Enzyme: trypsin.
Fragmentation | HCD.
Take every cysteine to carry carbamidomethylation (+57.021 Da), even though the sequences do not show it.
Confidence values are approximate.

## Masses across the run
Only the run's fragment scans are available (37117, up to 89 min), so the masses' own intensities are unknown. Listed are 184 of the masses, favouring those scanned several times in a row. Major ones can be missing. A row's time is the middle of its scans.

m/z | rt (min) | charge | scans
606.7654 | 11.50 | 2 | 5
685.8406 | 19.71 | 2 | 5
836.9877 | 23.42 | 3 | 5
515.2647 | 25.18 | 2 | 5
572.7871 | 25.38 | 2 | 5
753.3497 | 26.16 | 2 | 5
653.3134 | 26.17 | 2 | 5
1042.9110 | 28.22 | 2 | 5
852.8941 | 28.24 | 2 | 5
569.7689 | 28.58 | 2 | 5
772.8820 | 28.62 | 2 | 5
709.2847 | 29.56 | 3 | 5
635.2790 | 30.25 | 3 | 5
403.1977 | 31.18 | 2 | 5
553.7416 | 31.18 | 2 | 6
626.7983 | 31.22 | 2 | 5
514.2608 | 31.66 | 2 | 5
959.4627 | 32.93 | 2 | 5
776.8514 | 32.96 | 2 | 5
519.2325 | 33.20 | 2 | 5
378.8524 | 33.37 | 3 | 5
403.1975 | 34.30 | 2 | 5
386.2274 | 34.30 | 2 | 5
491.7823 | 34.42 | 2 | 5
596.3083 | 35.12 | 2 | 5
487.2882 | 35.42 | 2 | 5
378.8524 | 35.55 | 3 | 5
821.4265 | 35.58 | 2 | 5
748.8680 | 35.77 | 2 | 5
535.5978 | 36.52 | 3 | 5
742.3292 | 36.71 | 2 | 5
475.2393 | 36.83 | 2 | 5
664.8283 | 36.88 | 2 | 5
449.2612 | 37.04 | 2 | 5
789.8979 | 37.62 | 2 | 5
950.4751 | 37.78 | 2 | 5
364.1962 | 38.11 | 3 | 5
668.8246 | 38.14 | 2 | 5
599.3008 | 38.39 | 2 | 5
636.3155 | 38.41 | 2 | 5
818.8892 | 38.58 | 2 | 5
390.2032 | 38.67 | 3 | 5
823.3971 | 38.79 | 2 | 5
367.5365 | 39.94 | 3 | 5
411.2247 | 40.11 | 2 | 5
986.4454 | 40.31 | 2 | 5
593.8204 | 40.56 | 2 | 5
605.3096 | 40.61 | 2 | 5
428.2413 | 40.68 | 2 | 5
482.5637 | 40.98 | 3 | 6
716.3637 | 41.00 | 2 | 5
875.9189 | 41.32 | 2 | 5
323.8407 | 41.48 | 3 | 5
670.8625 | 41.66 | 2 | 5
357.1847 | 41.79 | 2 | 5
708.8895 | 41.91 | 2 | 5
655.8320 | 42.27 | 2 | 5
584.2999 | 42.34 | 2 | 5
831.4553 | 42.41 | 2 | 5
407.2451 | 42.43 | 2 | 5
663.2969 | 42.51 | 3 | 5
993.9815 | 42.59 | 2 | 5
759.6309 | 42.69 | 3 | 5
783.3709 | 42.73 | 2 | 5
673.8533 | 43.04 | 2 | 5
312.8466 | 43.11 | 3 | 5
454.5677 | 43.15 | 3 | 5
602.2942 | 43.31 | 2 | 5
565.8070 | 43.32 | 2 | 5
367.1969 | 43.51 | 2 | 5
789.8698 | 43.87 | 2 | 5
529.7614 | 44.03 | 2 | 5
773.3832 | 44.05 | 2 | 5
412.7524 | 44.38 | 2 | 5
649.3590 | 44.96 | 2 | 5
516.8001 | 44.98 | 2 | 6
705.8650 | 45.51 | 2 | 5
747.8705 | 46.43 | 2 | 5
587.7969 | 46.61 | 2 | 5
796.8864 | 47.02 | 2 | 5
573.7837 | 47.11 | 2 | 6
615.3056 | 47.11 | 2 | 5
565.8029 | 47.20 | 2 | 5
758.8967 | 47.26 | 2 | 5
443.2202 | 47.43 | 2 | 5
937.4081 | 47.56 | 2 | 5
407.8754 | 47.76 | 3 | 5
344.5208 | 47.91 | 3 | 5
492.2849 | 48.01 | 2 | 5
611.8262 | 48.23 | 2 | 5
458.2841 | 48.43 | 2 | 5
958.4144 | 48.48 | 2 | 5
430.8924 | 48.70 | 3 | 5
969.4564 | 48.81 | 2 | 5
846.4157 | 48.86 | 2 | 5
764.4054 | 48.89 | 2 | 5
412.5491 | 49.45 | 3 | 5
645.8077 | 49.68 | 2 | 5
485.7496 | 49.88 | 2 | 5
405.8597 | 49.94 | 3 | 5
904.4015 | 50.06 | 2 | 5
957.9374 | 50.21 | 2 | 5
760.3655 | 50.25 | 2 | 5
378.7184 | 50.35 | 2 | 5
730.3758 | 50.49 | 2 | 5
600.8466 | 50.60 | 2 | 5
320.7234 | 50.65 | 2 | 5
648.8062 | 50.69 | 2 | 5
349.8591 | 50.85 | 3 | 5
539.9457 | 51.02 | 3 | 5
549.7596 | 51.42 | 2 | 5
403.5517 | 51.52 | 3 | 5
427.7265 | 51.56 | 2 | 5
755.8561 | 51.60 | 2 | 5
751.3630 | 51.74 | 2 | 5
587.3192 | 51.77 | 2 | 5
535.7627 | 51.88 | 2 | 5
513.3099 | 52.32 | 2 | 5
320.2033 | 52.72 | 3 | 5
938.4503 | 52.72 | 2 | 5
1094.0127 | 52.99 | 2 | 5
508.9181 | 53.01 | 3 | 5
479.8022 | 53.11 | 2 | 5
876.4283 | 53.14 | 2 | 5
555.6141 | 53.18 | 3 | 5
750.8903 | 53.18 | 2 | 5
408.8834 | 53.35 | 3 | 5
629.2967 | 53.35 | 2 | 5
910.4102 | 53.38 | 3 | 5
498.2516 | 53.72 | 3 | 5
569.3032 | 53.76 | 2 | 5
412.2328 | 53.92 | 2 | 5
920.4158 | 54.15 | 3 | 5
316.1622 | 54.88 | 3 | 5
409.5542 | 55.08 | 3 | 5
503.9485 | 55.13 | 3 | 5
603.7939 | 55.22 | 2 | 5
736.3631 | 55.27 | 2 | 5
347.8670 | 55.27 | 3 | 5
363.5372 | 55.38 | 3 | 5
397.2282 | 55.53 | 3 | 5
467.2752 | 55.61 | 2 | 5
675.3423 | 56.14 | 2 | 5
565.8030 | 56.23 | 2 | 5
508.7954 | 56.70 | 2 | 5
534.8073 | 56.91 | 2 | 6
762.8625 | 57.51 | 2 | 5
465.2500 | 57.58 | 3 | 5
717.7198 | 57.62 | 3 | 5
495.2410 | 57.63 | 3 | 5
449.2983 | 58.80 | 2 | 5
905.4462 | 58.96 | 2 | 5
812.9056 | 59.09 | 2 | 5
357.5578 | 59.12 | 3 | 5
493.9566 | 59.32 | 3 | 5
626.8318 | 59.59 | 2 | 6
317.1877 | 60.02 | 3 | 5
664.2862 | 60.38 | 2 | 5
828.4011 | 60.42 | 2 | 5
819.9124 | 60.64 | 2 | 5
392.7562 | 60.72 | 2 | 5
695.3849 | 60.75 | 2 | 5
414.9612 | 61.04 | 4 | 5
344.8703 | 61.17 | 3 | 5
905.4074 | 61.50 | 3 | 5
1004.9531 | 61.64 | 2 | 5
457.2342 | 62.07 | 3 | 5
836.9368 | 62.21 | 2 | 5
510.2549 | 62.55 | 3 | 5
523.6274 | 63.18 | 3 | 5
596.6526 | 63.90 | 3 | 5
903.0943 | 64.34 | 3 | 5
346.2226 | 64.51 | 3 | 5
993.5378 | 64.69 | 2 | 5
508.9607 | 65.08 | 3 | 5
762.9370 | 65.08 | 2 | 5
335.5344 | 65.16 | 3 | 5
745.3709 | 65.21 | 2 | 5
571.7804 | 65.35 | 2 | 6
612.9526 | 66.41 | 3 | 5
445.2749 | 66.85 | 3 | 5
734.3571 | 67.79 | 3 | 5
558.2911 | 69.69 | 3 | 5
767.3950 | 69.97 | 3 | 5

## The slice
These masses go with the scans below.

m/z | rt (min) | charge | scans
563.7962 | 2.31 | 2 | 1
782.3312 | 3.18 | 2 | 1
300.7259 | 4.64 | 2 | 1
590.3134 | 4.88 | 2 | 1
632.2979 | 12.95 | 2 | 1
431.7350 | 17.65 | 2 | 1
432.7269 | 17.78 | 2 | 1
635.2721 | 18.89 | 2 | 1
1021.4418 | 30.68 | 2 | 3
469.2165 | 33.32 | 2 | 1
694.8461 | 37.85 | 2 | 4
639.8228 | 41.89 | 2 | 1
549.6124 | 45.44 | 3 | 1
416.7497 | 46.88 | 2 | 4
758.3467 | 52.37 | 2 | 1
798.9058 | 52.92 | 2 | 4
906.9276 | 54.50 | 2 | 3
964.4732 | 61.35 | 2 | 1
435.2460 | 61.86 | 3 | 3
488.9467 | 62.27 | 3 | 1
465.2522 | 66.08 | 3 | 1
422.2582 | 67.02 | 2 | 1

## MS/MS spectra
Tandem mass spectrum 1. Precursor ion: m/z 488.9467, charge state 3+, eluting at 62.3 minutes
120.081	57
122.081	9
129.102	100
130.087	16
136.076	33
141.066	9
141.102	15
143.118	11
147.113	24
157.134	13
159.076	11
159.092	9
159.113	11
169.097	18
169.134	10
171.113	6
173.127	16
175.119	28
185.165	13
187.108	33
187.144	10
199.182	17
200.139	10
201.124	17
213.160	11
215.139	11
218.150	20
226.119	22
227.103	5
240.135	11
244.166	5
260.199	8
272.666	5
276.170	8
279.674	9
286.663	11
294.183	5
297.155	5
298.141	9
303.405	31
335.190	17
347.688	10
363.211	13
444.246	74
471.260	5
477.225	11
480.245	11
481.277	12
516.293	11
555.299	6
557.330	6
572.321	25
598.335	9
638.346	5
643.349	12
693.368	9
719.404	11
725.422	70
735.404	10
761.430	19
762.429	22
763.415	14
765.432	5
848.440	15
Proposed peptides:
1. FKAPQPAPAIPEAK, 99%
Assigned peaks:
120.081	57	immonium F
122.081	9	?
129.102	100	y1-H2O
130.087	16	y1-NH3
136.076	33	?
141.066	9	?
141.102	15	?
143.118	11	?
147.113	24	y1
157.134	13	?
159.076	11	?
159.092	9	?
159.113	11	?
169.097	18	?
169.134	10	?
171.113	6	?
173.127	16	?
175.119	28	?
185.165	13	?
187.108	33	?
187.144	10	?
199.182	17	?
200.139	10	y2-H2O
201.124	17	y2-NH3
213.160	11	?
215.139	11	?
218.150	20	y2
226.119	22	?
227.103	5	?
240.135	11	int APA
244.166	5	?
260.199	8	?
272.666	5	?
276.170	8	b2
279.674	9	?
286.663	11	b5²⁺
294.183	5	?
297.155	5	int APQ
298.141	9	int PEA
303.405	31	?
335.190	17	b6²⁺
347.688	10	?
363.211	13	y7²⁺
444.246	74	y4
471.260	5	?
477.225	11	?
480.245	11	?
481.277	12	?
516.293	11	?
555.299	6	b5-NH3
557.330	6	y5
572.321	25	b5
598.335	9	?
638.346	5	?
643.349	12	?
693.368	9	?
719.404	11	?
725.422	70	y7
735.404	10	?
761.430	19	?
762.429	22	?
763.415	14	?
765.432	5	?
848.440	15	?

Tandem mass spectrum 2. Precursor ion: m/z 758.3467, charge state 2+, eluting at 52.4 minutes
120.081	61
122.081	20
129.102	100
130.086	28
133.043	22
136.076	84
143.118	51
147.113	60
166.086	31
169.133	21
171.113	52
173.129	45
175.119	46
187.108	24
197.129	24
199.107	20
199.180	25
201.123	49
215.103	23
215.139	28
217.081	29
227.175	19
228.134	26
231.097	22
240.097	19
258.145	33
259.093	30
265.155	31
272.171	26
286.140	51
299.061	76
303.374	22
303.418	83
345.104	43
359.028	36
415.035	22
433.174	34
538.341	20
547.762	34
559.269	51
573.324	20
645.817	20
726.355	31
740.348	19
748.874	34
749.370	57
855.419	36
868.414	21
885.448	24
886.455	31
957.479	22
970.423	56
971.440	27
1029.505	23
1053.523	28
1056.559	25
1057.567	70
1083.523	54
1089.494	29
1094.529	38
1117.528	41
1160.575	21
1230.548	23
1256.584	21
Proposed peptides:
1. DGLM(ox)LDSSEELYK, 80%
Assigned peaks:
120.081	61	?
122.081	20	?
129.102	100	y1-H2O
130.086	28	y1-NH3
133.043	22	?
136.076	84	immonium Y
143.118	51	?
147.113	60	y1
166.086	31	?
169.133	21	?
171.113	52	?
173.129	45	?
175.119	46	?
187.108	24	?
197.129	24	?
199.107	20	?
199.180	25	?
201.123	49	?
215.103	23	?
215.139	28	?
217.081	29	?
227.175	19	?
228.134	26	?
231.097	22	?
240.097	19	?
258.145	33	a3
259.093	30	?
265.155	31	?
272.171	26	?
286.140	51	b3
299.061	76	?
303.374	22	?
303.418	83	?
345.104	43	?
359.028	36	?
415.035	22	?
433.174	34	b4
538.341	20	?
547.762	34	?
559.269	51	?
573.324	20	?
645.817	20	?
726.355	31	?
740.348	19	?
748.874	34	?
749.370	57	?
855.419	36	y7
868.414	21	?
885.448	24	?
886.455	31	?
957.479	22	?
970.423	56	y8
971.440	27	?
1029.505	23	?
1053.523	28	?
1056.559	25	?
1057.567	70	?
1083.523	54	y9
1089.494	29	?
1094.529	38	?
1117.528	41	?
1160.575	21	?
1230.548	23	y10
1256.584	21	?

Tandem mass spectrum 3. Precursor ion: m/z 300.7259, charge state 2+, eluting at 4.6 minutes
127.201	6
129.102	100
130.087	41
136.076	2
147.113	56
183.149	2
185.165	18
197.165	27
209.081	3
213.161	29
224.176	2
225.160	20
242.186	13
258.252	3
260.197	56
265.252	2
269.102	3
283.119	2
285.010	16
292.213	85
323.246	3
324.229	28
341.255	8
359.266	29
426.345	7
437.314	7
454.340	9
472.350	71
Proposed peptides: no reliable match

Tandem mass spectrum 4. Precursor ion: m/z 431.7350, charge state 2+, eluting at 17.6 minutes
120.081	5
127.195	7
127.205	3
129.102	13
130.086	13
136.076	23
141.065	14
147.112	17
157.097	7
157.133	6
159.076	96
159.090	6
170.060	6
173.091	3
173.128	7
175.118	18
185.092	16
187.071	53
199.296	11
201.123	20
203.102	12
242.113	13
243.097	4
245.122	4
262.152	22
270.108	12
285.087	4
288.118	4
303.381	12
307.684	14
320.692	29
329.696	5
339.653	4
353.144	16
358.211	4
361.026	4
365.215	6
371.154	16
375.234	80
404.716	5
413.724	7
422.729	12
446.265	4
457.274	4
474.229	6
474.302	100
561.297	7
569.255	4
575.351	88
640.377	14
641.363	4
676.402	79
Proposed peptides:
1. ADTSLLSR, 70%
Assigned peaks:
120.081	5	?
127.195	7	?
127.205	3	?
129.102	13	?
130.086	13	?
136.076	23	?
141.065	14	?
147.112	17	?
157.097	7	?
157.133	6	?
159.076	96	a2
159.090	6	?
170.060	6	?
173.091	3	?
173.128	7	int SL-CO
175.118	18	y1
185.092	16	?
187.071	53	b2
199.296	11	?
201.123	20	int SL
203.102	12	?
242.113	13	?
243.097	4	?
245.122	4	y2-NH3
262.152	22	y2
270.108	12	b3-H2O
285.087	4	?
288.118	4	b3
303.381	12	?
307.684	14	?
320.692	29	?
329.696	5	y6-H2O²⁺
339.653	4	?
353.144	16	?
358.211	4	y3-NH3
361.026	4	?
365.215	6	?
371.154	16	?
375.234	80	y3
404.716	5	?
413.724	7	?
422.729	12	prec-H2O²⁺
446.265	4	?
457.274	4	?
474.229	6	?
474.302	100	?
561.297	7	?
569.255	4	?
575.351	88	y5
640.377	14	?
641.363	4	?
676.402	79	y6

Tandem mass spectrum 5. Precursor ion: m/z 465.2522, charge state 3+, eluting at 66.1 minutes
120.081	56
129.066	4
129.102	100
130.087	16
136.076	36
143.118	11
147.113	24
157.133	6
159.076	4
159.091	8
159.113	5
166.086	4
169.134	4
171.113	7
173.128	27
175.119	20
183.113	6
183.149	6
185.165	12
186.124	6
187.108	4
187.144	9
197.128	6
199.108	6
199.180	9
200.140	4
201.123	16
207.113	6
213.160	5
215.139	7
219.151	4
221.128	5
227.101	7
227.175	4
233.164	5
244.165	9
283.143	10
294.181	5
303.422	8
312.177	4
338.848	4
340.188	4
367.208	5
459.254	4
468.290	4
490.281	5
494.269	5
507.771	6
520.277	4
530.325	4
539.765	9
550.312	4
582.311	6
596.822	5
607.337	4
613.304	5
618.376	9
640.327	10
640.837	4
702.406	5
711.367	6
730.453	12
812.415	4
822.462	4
Proposed peptides:
1. INDDLSKLEAFK picked at isotope +1, 98%
Assigned peaks:
120.081	56	immonium F
129.066	4	?
129.102	100	y1-H2O
130.087	16	y1-NH3
136.076	36	?
143.118	11	?
147.113	24	y1
157.133	6	?
159.076	4	?
159.091	8	?
159.113	5	?
166.086	4	?
169.134	4	?
171.113	7	?
173.128	27	?
175.119	20	?
183.113	6	y3²⁺
183.149	6	?
185.165	12	?
186.124	6	?
187.108	4	?
187.144	9	?
197.128	6	?
199.108	6	?
199.180	9	?
200.140	4	a2
201.123	16	?
207.113	6	?
213.160	5	?
215.139	7	?
219.151	4	?
221.128	5	?
227.101	7	?
227.175	4	?
233.164	5	?
244.165	9	?
283.143	10	?
294.181	5	y2
303.422	8	?
312.177	4	?
338.848	4	?
340.188	4	?
367.208	5	?
459.254	4	?
468.290	4	y8²⁺
490.281	5	?
494.269	5	y4
507.771	6	?
520.277	4	?
530.325	4	?
539.765	9	?
550.312	4	?
582.311	6	?
596.822	5	?
607.337	4	y5
613.304	5	?
618.376	9	?
640.327	10	y11²⁺
640.837	4	?
702.406	5	?
711.367	6	?
730.453	12	?
812.415	4	?
822.462	4	y7

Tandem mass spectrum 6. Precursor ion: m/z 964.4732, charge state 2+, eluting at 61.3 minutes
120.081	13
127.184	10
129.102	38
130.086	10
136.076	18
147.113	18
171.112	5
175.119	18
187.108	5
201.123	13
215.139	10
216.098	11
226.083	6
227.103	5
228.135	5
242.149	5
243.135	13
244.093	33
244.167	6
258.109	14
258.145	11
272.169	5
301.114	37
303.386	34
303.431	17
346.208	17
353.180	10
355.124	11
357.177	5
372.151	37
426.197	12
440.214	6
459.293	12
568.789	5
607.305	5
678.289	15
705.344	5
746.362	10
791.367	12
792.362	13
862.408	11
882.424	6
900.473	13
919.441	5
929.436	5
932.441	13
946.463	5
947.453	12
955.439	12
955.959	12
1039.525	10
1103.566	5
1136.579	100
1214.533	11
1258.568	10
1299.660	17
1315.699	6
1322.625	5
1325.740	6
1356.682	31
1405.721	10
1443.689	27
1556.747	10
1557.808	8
Proposed peptides:
1. NEGALSGYPGSCYLLAQK, 90%
Assigned peaks:
120.081	13	?
127.184	10	?
129.102	38	y1-H2O
130.086	10	y1-NH3
136.076	18	immonium Y
147.113	18	y1
171.112	5	?
175.119	18	?
187.108	5	?
201.123	13	int LS
215.139	10	?
216.098	11	a2
226.083	6	b2-H2O
227.103	5	?
228.135	5	?
242.149	5	int GAL
243.135	13	?
244.093	33	b2
244.167	6	?
258.109	14	int EGA
258.145	11	y2-NH3
272.169	5	?
301.114	37	b3
303.386	34	?
303.431	17	?
346.208	17	y3
353.180	10	?
355.124	11	b4-NH3
357.177	5	?
372.151	37	b4
426.197	12	?
440.214	6	?
459.293	12	y4
568.789	5	y10²⁺
607.305	5	?
678.289	15	int PGSCYL
705.344	5	?
746.362	10	?
791.367	12	?
792.362	13	b8
862.408	11	?
882.424	6	?
900.473	13	?
919.441	5	?
929.436	5	?
932.441	13	?
946.463	5	?
947.453	12	?
955.439	12	?
955.959	12	prec-NH3²⁺
1039.525	10	y9
1103.566	5	?
1136.579	100	y10
1214.533	11	?
1258.568	10	?
1299.660	17	y11
1315.699	6	?
1322.625	5	?
1325.740	6	?
1356.682	31	y12
1405.721	10	?
1443.689	27	y13
1556.747	10	?
1557.808	8	?

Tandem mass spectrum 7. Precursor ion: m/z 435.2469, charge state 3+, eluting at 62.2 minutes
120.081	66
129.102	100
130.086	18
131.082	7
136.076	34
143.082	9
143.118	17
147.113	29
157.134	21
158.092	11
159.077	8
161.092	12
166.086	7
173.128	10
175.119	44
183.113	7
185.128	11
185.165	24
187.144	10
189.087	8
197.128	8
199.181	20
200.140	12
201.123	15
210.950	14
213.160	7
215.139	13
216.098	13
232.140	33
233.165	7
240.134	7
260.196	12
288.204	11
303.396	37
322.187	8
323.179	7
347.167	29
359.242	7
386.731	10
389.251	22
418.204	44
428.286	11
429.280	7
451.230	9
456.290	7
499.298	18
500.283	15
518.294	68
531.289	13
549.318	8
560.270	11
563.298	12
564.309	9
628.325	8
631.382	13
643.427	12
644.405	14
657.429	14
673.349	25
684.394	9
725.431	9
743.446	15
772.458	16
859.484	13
Proposed peptides:
1. TSQKDLIETIR, 99%
Assigned peaks:
120.081	66	?
129.102	100	?
130.086	18	?
131.082	7	?
136.076	34	?
143.082	9	?
143.118	17	?
147.113	29	?
157.134	21	?
158.092	11	y1-NH3
159.077	8	?
161.092	12	a2
166.086	7	?
173.128	10	?
175.119	44	y1
183.113	7	?
185.128	11	?
185.165	24	?
187.144	10	?
189.087	8	b2
197.128	8	?
199.181	20	?
200.140	12	?
201.123	15	?
210.950	14	?
213.160	7	?
215.139	13	?
216.098	13	?
232.140	33	?
233.165	7	?
240.134	7	?
260.196	12	?
288.204	11	y2
303.396	37	?
322.187	8	?
323.179	7	?
347.167	29	?
359.242	7	?
386.731	10	?
389.251	22	y3
418.204	44	?
428.286	11	?
429.280	7	?
451.230	9	?
456.290	7	?
499.298	18	?
500.283	15	y4-H2O
518.294	68	y4
531.289	13	?
549.318	8	y9-H2O²⁺
560.270	11	b5
563.298	12	?
564.309	9	?
628.325	8	?
631.382	13	y5
643.427	12	?
644.405	14	?
657.429	14	?
673.349	25	b6
684.394	9	?
725.431	9	?
743.446	15	?
772.458	16	?
859.484	13	y7

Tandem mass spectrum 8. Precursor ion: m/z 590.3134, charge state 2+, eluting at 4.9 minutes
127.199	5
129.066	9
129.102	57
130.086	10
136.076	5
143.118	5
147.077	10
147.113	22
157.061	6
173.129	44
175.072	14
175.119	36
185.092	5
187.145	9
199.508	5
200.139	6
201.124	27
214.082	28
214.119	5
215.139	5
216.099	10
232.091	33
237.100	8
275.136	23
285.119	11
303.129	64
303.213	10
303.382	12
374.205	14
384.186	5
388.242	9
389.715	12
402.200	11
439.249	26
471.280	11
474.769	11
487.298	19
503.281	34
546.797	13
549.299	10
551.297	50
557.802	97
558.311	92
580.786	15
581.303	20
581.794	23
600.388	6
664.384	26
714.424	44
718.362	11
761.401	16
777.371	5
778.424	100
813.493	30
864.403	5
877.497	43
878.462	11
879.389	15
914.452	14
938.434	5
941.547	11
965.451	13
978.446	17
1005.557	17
Proposed peptides:
1. SSGAVNITM(ox)KR, 99%
Assigned peaks:
127.199	5	?
129.066	9	int GA
129.102	57	?
130.086	10	?
136.076	5	?
143.118	5	?
147.077	10	a2
147.113	22	?
157.061	6	b2-H2O
173.129	44	?
175.072	14	b2
175.119	36	y1
185.092	5	?
187.145	9	int IT-CO
199.508	5	?
200.139	6	?
201.124	27	?
214.082	28	b3-H2O
214.119	5	int VN
215.139	5	int IT
216.099	10	int SGA
232.091	33	b3
237.100	8	?
275.136	23	a4
285.119	11	b4-H2O
303.129	64	b4
303.213	10	y2
303.382	12	?
374.205	14	a5
384.186	5	b5-H2O
388.242	9	?
389.715	12	y6²⁺
402.200	11	b5
439.249	26	y7²⁺
471.280	11	y9-CH4SO²⁺
474.769	11	y8²⁺
487.298	19	y4-CH4SO
503.281	34	y9²⁺
546.797	13	y10²⁺
549.299	10	?
551.297	50	y4
557.802	97	?
558.311	92	prec-CH4SO²⁺
580.786	15	?
581.303	20	prec-H2O²⁺
581.794	23	prec-NH3²⁺
600.388	6	y5-CH4SO
664.384	26	y5
714.424	44	y6-CH4SO
718.362	11	?
761.401	16	y6-NH3
777.371	5	?
778.424	100	y6
813.493	30	y7-CH4SO
864.403	5	?
877.497	43	y7
878.462	11	?
879.389	15	?
914.452	14	?
938.434	5	?
941.547	11	?
965.451	13	?
978.446	17	?
1005.557	17	y9

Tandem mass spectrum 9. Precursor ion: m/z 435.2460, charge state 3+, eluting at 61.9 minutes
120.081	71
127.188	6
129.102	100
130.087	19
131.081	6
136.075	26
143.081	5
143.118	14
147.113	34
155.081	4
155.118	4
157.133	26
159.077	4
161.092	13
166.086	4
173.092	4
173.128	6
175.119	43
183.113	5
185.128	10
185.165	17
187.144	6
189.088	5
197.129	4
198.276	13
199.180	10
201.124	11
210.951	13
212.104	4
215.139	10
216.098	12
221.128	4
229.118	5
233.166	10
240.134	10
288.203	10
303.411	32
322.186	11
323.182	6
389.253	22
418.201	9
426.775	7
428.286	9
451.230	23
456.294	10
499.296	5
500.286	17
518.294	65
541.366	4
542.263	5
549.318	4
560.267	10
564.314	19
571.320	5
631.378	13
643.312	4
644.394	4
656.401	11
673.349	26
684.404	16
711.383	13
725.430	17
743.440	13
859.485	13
Same precursor as scan 7 and at about the same time. The peaks in common include that scan's b5, b6, y1, y2, y3, y4, y5 and y7.
Proposed peptides:
1. TSQKDLIETIR, 99%
Assigned peaks:
120.081	71	?
127.188	6	?
129.102	100	?
130.087	19	?
131.081	6	?
136.075	26	?
143.081	5	?
143.118	14	?
147.113	34	?
155.081	4	?
155.118	4	?
157.133	26	?
159.077	4	?
161.092	13	a2
166.086	4	?
173.092	4	?
173.128	6	?
175.119	43	y1
183.113	5	?
185.128	10	?
185.165	17	?
187.144	6	?
189.088	5	b2
197.129	4	?
198.276	13	?
199.180	10	?
201.124	11	?
210.951	13	?
212.104	4	?
215.139	10	?
216.098	12	?
221.128	4	?
229.118	5	?
233.166	10	?
240.134	10	?
288.203	10	y2
303.411	32	?
322.186	11	?
323.182	6	?
389.253	22	y3
418.201	9	?
426.775	7	?
428.286	9	?
451.230	23	?
456.294	10	?
499.296	5	?
500.286	17	y4-H2O
518.294	65	y4
541.366	4	?
542.263	5	b5-H2O
549.318	4	y9-H2O²⁺
560.267	10	b5
564.314	19	?
571.320	5	?
631.378	13	y5
643.312	4	?
644.394	4	?
656.401	11	?
673.349	26	b6
684.404	16	?
711.383	13	?
725.430	17	?
743.440	13	?
859.485	13	y7

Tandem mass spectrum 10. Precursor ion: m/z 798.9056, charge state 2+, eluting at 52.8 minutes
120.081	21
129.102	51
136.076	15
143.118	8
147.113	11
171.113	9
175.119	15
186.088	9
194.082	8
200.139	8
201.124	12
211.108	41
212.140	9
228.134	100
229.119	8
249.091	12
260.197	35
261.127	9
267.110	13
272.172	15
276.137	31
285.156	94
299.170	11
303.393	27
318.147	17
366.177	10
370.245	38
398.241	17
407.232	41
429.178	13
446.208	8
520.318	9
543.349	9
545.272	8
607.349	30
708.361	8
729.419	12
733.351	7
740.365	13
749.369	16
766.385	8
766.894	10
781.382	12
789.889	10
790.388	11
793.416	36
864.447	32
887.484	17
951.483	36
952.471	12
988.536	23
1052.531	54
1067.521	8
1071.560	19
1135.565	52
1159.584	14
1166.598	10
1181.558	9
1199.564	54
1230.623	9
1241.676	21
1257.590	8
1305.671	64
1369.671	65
Proposed peptides: unknown

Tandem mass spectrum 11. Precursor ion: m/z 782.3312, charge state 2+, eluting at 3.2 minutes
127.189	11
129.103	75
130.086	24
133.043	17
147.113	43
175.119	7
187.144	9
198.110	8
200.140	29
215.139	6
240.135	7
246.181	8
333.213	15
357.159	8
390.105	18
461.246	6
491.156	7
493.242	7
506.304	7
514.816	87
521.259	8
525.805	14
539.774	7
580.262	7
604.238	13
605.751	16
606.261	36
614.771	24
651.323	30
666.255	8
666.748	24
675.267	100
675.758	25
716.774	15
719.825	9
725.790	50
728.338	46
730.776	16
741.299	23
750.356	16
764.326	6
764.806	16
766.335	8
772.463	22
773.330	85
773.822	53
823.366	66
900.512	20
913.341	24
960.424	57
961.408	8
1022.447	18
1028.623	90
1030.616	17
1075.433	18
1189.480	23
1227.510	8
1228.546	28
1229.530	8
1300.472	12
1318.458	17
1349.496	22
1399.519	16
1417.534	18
Proposed peptides:
1. LTCNDHGDGTCSVK, 99%
Assigned peaks:
127.189	11	?
129.103	75	y1-H2O
130.086	24	y1-NH3
133.043	17	immonium C(cam)
147.113	43	y1
175.119	7	?
187.144	9	a2
198.110	8	?
200.140	29	?
215.139	6	b2
240.135	7	?
246.181	8	y2
333.213	15	y3
357.159	8	b3-H2O
390.105	18	int CND
461.246	6	?
491.156	7	int TCND
493.242	7	y4
506.304	7	?
514.816	87	?
521.259	8	?
525.805	14	?
539.774	7	?
580.262	7	?
604.238	13	b5
605.751	16	?
606.261	36	?
614.771	24	?
651.323	30	y6
666.255	8	y12-H2O²⁺
666.748	24	y12-NH3²⁺
675.267	100	y12²⁺
675.758	25	?
716.774	15	y13-H2O²⁺
719.825	9	?
725.790	50	y13²⁺
728.338	46	?
730.776	16	?
741.299	23	b6
750.356	16	?
764.326	6	?
764.806	16	?
766.335	8	y7
772.463	22	?
773.330	85	prec-H2O²⁺
773.822	53	prec-NH3²⁺
823.366	66	y8
900.512	20	?
913.341	24	b8
960.424	57	y9
961.408	8	?
1022.447	18	?
1028.623	90	?
1030.616	17	?
1075.433	18	y10
1189.480	23	y11
1227.510	8	?
1228.546	28	?
1229.530	8	?
1300.472	12	b12-H2O
1318.458	17	b12
1349.496	22	y12
1399.519	16	b13-H2O
1417.534	18	b13

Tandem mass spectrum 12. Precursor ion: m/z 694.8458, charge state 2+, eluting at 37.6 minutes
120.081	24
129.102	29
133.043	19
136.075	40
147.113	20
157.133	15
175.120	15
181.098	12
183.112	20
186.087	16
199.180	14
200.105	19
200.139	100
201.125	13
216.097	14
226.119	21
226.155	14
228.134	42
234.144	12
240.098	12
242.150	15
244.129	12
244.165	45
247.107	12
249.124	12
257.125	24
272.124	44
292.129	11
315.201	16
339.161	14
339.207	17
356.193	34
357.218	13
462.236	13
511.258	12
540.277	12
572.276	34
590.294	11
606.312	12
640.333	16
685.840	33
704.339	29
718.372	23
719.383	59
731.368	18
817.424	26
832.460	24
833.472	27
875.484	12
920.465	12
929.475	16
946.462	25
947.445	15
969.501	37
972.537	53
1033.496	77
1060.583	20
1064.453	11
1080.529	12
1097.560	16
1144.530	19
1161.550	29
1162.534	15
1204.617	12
Proposed peptides:
1. QGACPGVLTGDVSK, 99%
Assigned peaks:
120.081	24	?
129.102	29	y1-H2O
133.043	19	immonium C(cam)
136.075	40	?
147.113	20	y1
157.133	15	?
175.120	15	?
181.098	12	?
183.112	20	?
186.087	16	b2
199.180	14	?
200.105	19	?
200.139	100	?
201.125	13	?
216.097	14	?
226.119	21	?
226.155	14	?
228.134	42	?
234.144	12	y2
240.098	12	b3-NH3
242.150	15	?
244.129	12	?
244.165	45	?
247.107	12	?
249.124	12	?
257.125	24	b3
272.124	44	?
292.129	11	?
315.201	16	y3-H2O
339.161	14	?
339.207	17	?
356.193	34	?
357.218	13	?
462.236	13	?
511.258	12	?
540.277	12	?
572.276	34	?
590.294	11	?
606.312	12	y6
640.333	16	?
685.840	33	prec-H2O²⁺
704.339	29	?
718.372	23	?
719.383	59	?
731.368	18	?
817.424	26	?
832.460	24	?
833.472	27	?
875.484	12	y9
920.465	12	?
929.475	16	?
946.462	25	?
947.445	15	?
969.501	37	?
972.537	53	y10
1033.496	77	?
1060.583	20	?
1064.453	11	?
1080.529	12	?
1097.560	16	?
1144.530	19	?
1161.550	29	?
1162.534	15	?
1204.617	12	?

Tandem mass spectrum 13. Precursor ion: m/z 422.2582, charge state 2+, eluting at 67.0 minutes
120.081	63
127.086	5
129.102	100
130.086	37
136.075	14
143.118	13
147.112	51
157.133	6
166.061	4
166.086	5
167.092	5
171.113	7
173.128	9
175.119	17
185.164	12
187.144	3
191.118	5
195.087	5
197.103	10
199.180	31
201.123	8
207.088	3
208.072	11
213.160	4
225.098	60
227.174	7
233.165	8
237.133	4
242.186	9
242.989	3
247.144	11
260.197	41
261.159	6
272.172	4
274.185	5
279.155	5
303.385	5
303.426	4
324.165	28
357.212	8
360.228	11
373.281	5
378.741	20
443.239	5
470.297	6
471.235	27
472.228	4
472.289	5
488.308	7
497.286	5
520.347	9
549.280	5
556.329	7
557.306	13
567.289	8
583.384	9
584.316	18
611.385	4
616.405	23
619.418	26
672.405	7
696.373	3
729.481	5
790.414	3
Proposed peptides:
1. SHVFILK, 99%
Assigned peaks:
120.081	63	immonium F
127.086	5	?
129.102	100	y1-H2O
130.086	37	y1-NH3
136.075	14	?
143.118	13	?
147.112	51	y1
157.133	6	?
166.061	4	?
166.086	5	?
167.092	5	?
171.113	7	?
173.128	9	?
175.119	17	?
185.164	12	?
187.144	3	?
191.118	5	?
195.087	5	?
197.103	10	a2
199.180	31	int IL-CO
201.123	8	?
207.088	3	b2-H2O
208.072	11	?
213.160	4	?
225.098	60	b2
227.174	7	int IL
233.165	8	int FI-CO
237.133	4	int HV
242.186	9	y2-H2O
242.989	3	?
247.144	11	int VF
260.197	41	y2
261.159	6	int FI
272.172	4	?
274.185	5	?
279.155	5	?
303.385	5	?
303.426	4	?
324.165	28	b3
357.212	8	?
360.228	11	int VFI
373.281	5	y3
378.741	20	y6²⁺
443.239	5	a4
470.297	6	?
471.235	27	b4
472.228	4	?
472.289	5	?
488.308	7	?
497.286	5	int HVFI
520.347	9	y4
549.280	5	?
556.329	7	?
557.306	13	?
567.289	8	?
583.384	9	?
584.316	18	b5
611.385	4	?
616.405	23	?
619.418	26	y5
672.405	7	?
696.373	3	?
729.481	5	?
790.414	3	?

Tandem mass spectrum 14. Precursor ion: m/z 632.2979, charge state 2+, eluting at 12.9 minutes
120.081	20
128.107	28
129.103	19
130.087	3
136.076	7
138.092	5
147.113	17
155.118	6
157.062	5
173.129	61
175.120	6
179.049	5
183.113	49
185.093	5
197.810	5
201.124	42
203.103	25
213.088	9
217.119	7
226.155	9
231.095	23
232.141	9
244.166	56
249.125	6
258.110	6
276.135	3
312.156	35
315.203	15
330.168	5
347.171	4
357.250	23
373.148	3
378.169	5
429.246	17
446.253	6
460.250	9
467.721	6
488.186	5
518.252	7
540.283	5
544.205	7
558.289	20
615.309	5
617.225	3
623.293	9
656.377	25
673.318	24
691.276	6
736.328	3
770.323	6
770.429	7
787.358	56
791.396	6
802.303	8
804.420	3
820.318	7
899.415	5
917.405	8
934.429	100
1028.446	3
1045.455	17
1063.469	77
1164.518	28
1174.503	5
Proposed peptides:
1. VTEFNDENAPK, 99%
Assigned peaks:
120.081	20	immonium F
128.107	28	?
129.103	19	y1-H2O
130.087	3	y1-NH3
136.076	7	?
138.092	5	?
147.113	17	y1
155.118	6	?
157.062	5	?
173.129	61	a2
175.120	6	?
179.049	5	?
183.113	49	b2-H2O
185.093	5	?
197.810	5	?
201.124	42	b2
203.103	25	?
213.088	9	?
217.119	7	?
226.155	9	y2-H2O
231.095	23	?
232.141	9	?
244.166	56	y2
249.125	6	?
258.110	6	?
276.135	3	?
312.156	35	b3-H2O
315.203	15	y3
330.168	5	b3
347.171	4	?
357.250	23	?
373.148	3	?
378.169	5	int TEF
429.246	17	y4
446.253	6	?
460.250	9	?
467.721	6	y8²⁺
488.186	5	?
518.252	7	?
540.283	5	y5-H2O
544.205	7	?
558.289	20	y5
615.309	5	?
617.225	3	?
623.293	9	prec-H2O²⁺
656.377	25	?
673.318	24	y6
691.276	6	?
736.328	3	?
770.323	6	?
770.429	7	?
787.358	56	y7
791.396	6	?
802.303	8	?
804.420	3	?
820.318	7	?
899.415	5	?
917.405	8	y8-NH3
934.429	100	y8
1028.446	3	?
1045.455	17	y9-H2O
1063.469	77	y9
1164.518	28	y10
1174.503	5	?

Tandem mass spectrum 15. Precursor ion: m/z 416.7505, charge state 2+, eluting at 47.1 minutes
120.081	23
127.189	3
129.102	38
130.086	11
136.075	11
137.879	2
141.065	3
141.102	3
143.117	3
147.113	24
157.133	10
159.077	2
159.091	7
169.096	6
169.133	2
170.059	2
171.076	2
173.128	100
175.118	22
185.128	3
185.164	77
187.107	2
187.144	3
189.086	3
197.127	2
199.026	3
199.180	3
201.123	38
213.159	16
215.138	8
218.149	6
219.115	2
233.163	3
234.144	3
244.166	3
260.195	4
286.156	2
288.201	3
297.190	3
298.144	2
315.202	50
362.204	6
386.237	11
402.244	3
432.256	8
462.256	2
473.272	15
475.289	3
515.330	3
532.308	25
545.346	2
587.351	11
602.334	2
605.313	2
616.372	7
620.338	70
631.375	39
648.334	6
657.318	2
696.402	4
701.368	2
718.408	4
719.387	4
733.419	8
Proposed peptides:
1. VIFSAPAK, 99%
Assigned peaks:
120.081	23	immonium F
127.189	3	?
129.102	38	y1-H2O
130.086	11	y1-NH3
136.075	11	?
137.879	2	?
141.065	3	int SA-H2O
141.102	3	int AP-CO
143.117	3	?
147.113	24	y1
157.133	10	?
159.077	2	int SA
159.091	7	?
169.096	6	int AP
169.133	2	?
170.059	2	?
171.076	2	?
173.128	100	?
175.118	22	?
185.128	3	?
185.164	77	a2
187.107	2	?
187.144	3	?
189.086	3	?
197.127	2	?
199.026	3	?
199.180	3	?
201.123	38	y2-NH3
213.159	16	b2
215.138	8	?
218.149	6	y2
219.115	2	?
233.163	3	?
234.144	3	?
244.166	3	?
260.195	4	?
286.156	2	?
288.201	3	?
297.190	3	y3-H2O
298.144	2	?
315.202	50	y3
362.204	6	?
386.237	11	y4
402.244	3	?
432.256	8	?
462.256	2	?
473.272	15	y5
475.289	3	?
515.330	3	?
532.308	25	?
545.346	2	?
587.351	11	?
602.334	2	?
605.313	2	?
616.372	7	?
620.338	70	y6
631.375	39	?
648.334	6	?
657.318	2	?
696.402	4	?
701.368	2	?
718.408	4	?
719.387	4	?
733.419	8	y7

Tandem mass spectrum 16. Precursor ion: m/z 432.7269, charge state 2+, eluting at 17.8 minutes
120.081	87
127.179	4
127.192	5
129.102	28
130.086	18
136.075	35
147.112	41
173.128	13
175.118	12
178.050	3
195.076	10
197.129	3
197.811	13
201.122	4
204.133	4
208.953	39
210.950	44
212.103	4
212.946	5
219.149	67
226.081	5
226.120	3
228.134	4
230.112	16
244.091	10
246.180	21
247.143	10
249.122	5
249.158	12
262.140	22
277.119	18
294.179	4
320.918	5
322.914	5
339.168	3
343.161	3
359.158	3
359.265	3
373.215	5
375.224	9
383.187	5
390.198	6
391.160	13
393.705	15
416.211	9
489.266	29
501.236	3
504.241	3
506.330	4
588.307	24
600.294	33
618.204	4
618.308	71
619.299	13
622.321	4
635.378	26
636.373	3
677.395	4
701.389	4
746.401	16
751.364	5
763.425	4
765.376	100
Proposed peptides:
1. VFENLDK, 99%
Assigned peaks:
120.081	87	immonium F
127.179	4	?
127.192	5	?
129.102	28	y1-H2O
130.086	18	y1-NH3
136.075	35	?
147.112	41	y1
173.128	13	?
175.118	12	?
178.050	3	?
195.076	10	?
197.129	3	?
197.811	13	?
201.122	4	?
204.133	4	?
208.953	39	?
210.950	44	?
212.103	4	?
212.946	5	?
219.149	67	a2
226.081	5	int EN-H2O
226.120	3	?
228.134	4	int NL
230.112	16	?
244.091	10	int EN
246.180	21	?
247.143	10	b2
249.122	5	int FE-CO
249.158	12	?
262.140	22	y2
277.119	18	int FE
294.179	4	?
320.918	5	?
322.914	5	?
339.168	3	?
343.161	3	int NLD
359.158	3	?
359.265	3	?
373.215	5	?
375.224	9	y3
383.187	5	y6²⁺
390.198	6	?
391.160	13	int FEN
393.705	15	?
416.211	9	?
489.266	29	y4
501.236	3	?
504.241	3	int FENL
506.330	4	?
588.307	24	?
600.294	33	y5-H2O
618.204	4	?
618.308	71	y5
619.299	13	?
622.321	4	?
635.378	26	?
636.373	3	?
677.395	4	?
701.389	4	?
746.401	16	?
751.364	5	?
763.425	4	?
765.376	100	y6

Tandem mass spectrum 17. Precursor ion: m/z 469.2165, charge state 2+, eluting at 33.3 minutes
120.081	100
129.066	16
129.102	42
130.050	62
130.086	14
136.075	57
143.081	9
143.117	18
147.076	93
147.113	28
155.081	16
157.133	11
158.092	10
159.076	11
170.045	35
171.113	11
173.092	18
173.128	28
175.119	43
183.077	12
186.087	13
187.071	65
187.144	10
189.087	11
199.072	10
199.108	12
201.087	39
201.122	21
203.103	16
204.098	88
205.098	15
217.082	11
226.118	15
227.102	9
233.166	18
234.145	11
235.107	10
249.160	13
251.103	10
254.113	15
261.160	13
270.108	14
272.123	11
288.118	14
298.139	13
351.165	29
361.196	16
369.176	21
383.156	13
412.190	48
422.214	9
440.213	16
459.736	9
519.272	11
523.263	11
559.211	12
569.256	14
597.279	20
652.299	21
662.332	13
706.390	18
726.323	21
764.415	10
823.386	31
Proposed peptides:
1. EAAESVFGQ, 98%
Assigned peaks:
120.081	100	immonium F
129.066	16	y1-H2O
129.102	42	?
130.050	62	y1-NH3
130.086	14	?
136.075	57	?
143.081	9	?
143.117	18	?
147.076	93	y1
147.113	28	?
155.081	16	?
157.133	11	?
158.092	10	?
159.076	11	?
170.045	35	?
171.113	11	?
173.092	18	a2
173.128	28	?
175.119	43	?
183.077	12	b2-H2O
186.087	13	y2-H2O
187.071	65	y2-NH3
187.144	10	?
189.087	11	?
199.072	10	?
199.108	12	?
201.087	39	b2
201.122	21	?
203.103	16	?
204.098	88	y2
205.098	15	?
217.082	11	?
226.118	15	?
227.102	9	?
233.166	18	?
234.145	11	?
235.107	10	?
249.160	13	?
251.103	10	?
254.113	15	b3-H2O
261.160	13	?
270.108	14	int AES-H2O
272.123	11	b3
288.118	14	int AES
298.139	13	?
351.165	29	y3
361.196	16	?
369.176	21	?
383.156	13	b4-H2O
412.190	48	?
422.214	9	?
440.213	16	?
459.736	9	?
519.272	11	?
523.263	11	?
559.211	12	?
569.256	14	b6-H2O
597.279	20	?
652.299	21	?
662.332	13	?
706.390	18	?
726.323	21	?
764.415	10	?
823.386	31	?

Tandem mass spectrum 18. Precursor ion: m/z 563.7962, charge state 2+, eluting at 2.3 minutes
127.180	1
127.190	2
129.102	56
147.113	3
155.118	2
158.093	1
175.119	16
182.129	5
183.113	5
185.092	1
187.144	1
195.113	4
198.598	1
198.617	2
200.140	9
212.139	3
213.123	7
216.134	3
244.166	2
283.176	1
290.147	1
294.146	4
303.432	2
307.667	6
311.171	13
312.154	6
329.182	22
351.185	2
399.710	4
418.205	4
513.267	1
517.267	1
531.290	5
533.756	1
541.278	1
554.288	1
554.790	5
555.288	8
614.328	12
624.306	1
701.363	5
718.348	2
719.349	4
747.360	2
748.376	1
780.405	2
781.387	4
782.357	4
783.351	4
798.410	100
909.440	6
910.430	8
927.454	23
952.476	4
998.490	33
Proposed peptides:
1. KAEPSPVQDR, 99%
Assigned peaks:
127.180	1	?
127.190	2	?
129.102	56	?
147.113	3	?
155.118	2	?
158.093	1	y1-NH3
175.119	16	y1
182.129	5	b2-H2O
183.113	5	b2-NH3
185.092	1	int PS
187.144	1	?
195.113	4	?
198.598	1	?
198.617	2	?
200.140	9	b2
212.139	3	?
213.123	7	?
216.134	3	?
244.166	2	?
283.176	1	?
290.147	1	y2
294.146	4	?
303.432	2	?
307.667	6	y5²⁺
311.171	13	b3-H2O
312.154	6	b3-NH3
329.182	22	b3
351.185	2	y6²⁺
399.710	4	y7²⁺
418.205	4	y3
513.267	1	b5
517.267	1	y4
531.290	5	?
533.756	1	?
541.278	1	?
554.288	1	?
554.790	5	prec-H2O²⁺
555.288	8	prec-NH3²⁺
614.328	12	y5
624.306	1	?
701.363	5	y6
718.348	2	?
719.349	4	?
747.360	2	?
748.376	1	?
780.405	2	y7-H2O
781.387	4	y7-NH3
782.357	4	?
783.351	4	?
798.410	100	y7
909.440	6	y8-H2O
910.430	8	y8-NH3
927.454	23	y8
952.476	4	b9
998.490	33	y9

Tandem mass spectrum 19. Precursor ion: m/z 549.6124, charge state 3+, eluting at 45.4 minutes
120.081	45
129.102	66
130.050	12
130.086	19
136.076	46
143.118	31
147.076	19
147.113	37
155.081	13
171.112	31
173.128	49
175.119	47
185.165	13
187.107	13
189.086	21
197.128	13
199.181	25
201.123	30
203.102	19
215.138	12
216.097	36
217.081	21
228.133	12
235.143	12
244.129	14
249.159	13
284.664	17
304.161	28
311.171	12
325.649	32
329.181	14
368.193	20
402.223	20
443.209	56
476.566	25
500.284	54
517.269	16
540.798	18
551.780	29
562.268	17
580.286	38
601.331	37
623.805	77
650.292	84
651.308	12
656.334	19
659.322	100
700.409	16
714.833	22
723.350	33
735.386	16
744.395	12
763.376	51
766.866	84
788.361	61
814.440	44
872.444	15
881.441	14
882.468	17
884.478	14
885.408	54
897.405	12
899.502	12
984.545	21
Proposed peptides:
1. ISQASGPSDTLREER picked at isotope +1, 99%
Assigned peaks:
120.081	45	?
129.102	66	?
130.050	12	?
130.086	19	?
136.076	46	?
143.118	31	?
147.076	19	?
147.113	37	?
155.081	13	?
171.112	31	?
173.128	49	a2
175.119	47	y1
185.165	13	?
187.107	13	?
189.086	21	?
197.128	13	?
199.181	25	?
201.123	30	b2
203.102	19	?
215.138	12	?
216.097	36	int ASG
217.081	21	?
228.133	12	?
235.143	12	?
244.129	14	?
249.159	13	?
284.664	17	?
304.161	28	y2
311.171	12	b3-H2O
325.649	32	?
329.181	14	b3
368.193	20	?
402.223	20	y6²⁺
443.209	56	?
476.566	25	?
500.284	54	int TLRE
517.269	16	?
540.798	18	?
551.780	29	y9²⁺
562.268	17	?
580.286	38	y10²⁺
601.331	37	?
623.805	77	y11²⁺
650.292	84	?
651.308	12	?
656.334	19	?
659.322	100	y12²⁺
700.409	16	?
714.833	22	y13-NH3²⁺
723.350	33	y13²⁺
735.386	16	?
744.395	12	?
763.376	51	?
766.866	84	y14²⁺
788.361	61	?
814.440	44	?
872.444	15	?
881.441	14	?
882.468	17	?
884.478	14	?
885.408	54	?
897.405	12	?
899.502	12	?
984.545	21	?

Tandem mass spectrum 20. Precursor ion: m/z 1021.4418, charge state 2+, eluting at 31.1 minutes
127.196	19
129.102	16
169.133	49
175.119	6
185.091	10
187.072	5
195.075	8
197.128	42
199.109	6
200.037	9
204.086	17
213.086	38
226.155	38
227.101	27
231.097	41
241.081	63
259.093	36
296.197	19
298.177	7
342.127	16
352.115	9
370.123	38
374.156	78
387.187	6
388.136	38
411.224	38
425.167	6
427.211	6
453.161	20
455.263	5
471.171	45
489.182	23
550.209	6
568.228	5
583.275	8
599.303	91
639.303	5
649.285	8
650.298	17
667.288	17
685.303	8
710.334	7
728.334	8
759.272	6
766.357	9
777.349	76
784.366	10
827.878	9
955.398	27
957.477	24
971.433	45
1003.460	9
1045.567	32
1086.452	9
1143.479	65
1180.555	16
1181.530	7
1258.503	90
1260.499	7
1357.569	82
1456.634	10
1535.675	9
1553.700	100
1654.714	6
Proposed peptides: not identified

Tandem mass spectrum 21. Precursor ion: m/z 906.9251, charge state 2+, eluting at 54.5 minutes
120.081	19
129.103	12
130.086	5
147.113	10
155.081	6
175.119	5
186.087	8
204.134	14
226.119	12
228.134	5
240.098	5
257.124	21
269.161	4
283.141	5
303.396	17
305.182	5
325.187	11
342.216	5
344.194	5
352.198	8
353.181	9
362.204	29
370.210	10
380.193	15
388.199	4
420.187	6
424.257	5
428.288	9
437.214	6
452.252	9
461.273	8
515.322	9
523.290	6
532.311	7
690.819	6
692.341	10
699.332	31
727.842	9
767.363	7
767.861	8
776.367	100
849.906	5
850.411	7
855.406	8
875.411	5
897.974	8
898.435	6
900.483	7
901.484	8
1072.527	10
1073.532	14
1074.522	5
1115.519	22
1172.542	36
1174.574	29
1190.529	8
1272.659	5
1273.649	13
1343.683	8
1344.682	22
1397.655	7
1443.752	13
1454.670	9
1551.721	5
Proposed peptides:
1. GGFPGPQGPYYCAVGTGK, 99%
Assigned peaks:
120.081	19	immonium F
129.103	12	y1-H2O
130.086	5	y1-NH3
147.113	10	y1
155.081	6	int PG
175.119	5	?
186.087	8	int QG
204.134	14	y2
226.119	12	int PQ
228.134	5	int AVG
240.098	5	?
257.124	21	?
269.161	4	?
283.141	5	int GPQ
303.396	17	?
305.182	5	y3
325.187	11	?
342.216	5	?
344.194	5	y4-H2O
352.198	8	?
353.181	9	?
362.204	29	y4
370.210	10	?
380.193	15	int PGPQ
388.199	4	?
420.187	6	?
424.257	5	?
428.288	9	?
437.214	6	int PGPQG
452.252	9	?
461.273	8	y5
515.322	9	?
523.290	6	?
532.311	7	y6
690.819	6	y13-NH3²⁺
692.341	10	y7
699.332	31	y13²⁺
727.842	9	y14²⁺
767.363	7	y15-H2O²⁺
767.861	8	y15-NH3²⁺
776.367	100	y15²⁺
849.906	5	y16²⁺
850.411	7	y16²⁺ iso1
855.406	8	y8
875.411	5	?
897.974	8	?
898.435	6	?
900.483	7	?
901.484	8	?
1072.527	10	?
1073.532	14	?
1074.522	5	?
1115.519	22	y10
1172.542	36	y11
1174.574	29	?
1190.529	8	?
1272.659	5	?
1273.649	13	?
1343.683	8	?
1344.682	22	?
1397.655	7	y13
1443.752	13	?
1454.670	9	y14
1551.721	5	y15

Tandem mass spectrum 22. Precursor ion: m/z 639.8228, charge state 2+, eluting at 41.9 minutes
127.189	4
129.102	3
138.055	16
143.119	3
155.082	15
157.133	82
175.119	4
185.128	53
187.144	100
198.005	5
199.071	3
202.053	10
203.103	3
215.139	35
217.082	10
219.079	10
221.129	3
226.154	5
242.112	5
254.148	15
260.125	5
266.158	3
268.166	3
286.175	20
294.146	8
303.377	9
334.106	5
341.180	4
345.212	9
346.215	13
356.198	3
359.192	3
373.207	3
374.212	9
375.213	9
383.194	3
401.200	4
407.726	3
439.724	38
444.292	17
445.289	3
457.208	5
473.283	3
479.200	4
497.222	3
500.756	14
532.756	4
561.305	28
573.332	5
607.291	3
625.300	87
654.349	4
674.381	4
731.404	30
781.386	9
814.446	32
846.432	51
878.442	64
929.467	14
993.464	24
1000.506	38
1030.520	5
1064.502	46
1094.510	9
Proposed peptides: unidentified

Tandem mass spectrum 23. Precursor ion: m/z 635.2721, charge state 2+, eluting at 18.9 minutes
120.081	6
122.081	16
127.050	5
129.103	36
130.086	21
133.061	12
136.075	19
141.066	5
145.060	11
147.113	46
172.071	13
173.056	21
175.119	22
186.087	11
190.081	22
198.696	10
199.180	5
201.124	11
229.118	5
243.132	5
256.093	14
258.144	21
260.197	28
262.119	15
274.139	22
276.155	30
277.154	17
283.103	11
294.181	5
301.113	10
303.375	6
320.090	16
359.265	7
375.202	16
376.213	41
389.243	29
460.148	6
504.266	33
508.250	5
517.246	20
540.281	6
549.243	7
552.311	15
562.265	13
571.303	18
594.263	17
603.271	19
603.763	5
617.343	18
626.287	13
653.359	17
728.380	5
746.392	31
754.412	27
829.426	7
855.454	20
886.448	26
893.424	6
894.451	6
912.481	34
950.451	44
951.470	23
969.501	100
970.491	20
Proposed peptides:
1. GDM(ox)GM(ox)EIDIEK, 99%
Assigned peaks:
120.081	6	?
122.081	16	?
127.050	5	?
129.103	36	y1-H2O
130.086	21	y1-NH3
133.061	12	?
136.075	19	?
141.066	5	?
145.060	11	a2
147.113	46	y1
172.071	13	?
173.056	21	b2
175.119	22	?
186.087	11	?
190.081	22	?
198.696	10	?
199.180	5	?
201.124	11	?
229.118	5	?
243.132	5	?
256.093	14	b3-CH4SO
258.144	21	y2-H2O
260.197	28	?
262.119	15	?
274.139	22	?
276.155	30	y2
277.154	17	?
283.103	11	?
294.181	5	?
301.113	10	?
303.375	6	?
320.090	16	b3
359.265	7	?
375.202	16	?
376.213	41	?
389.243	29	y3
460.148	6	b5-CH4SO
504.266	33	y4
508.250	5	?
517.246	20	y9-CH4SO²⁺
540.281	6	?
549.243	7	y9²⁺
552.311	15	?
562.265	13	?
571.303	18	?
594.263	17	?
603.271	19	prec-CH4SO²⁺
603.763	5	?
617.343	18	y5
626.287	13	?
653.359	17	?
728.380	5	y6-H2O
746.392	31	y6
754.412	27	?
829.426	7	y7-CH4SO
855.454	20	?
886.448	26	y8-CH4SO
893.424	6	y7
894.451	6	?
912.481	34	?
950.451	44	y8
951.470	23	?
969.501	100	?
970.491	20	?
Apparently also in the isolation window: DGQGGTTTYLTR, charge 2, m/z 635.31; its peaks: 175.12 [y1]; 301.11 [b3]; 552.31 [y4]; 653.36 [y5]; 754.41 [y6]; 855.45 [y7]; 912.48 [y8]; 969.50 [y9]

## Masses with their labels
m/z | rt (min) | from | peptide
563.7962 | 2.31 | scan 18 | KAEPSPVQDR
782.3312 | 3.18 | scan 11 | LTCNDHGDGTCSVK
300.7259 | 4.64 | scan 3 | unassigned
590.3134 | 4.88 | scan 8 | SSGAVNITM(ox)KR
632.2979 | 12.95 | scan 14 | VTEFNDENAPK
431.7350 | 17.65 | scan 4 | ADTSLLSR (uncertain)
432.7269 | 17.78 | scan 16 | VFENLDK
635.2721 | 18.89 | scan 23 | GDM(ox)GM(ox)EIDIEK
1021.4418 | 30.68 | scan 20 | unassigned
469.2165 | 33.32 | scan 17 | EAAESVFGQ
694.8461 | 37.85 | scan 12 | QGACPGVLTGDVSK
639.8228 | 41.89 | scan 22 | unassigned
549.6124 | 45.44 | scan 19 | ISQASGPSDTLREER picked at isotope +1
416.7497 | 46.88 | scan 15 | VIFSAPAK
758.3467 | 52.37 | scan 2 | DGLM(ox)LDSSEELYK (uncertain)
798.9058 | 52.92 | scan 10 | unassigned
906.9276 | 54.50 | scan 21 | GGFPGPQGPYYCAVGTGK
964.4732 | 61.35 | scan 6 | NEGALSGYPGSCYLLAQK
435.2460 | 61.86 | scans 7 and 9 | TSQKDLIETIR
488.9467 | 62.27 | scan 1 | FKAPQPAPAIPEAK
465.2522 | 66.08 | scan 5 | INDDLSKLEAFK picked at isotope +1
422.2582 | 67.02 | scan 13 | SHVFILK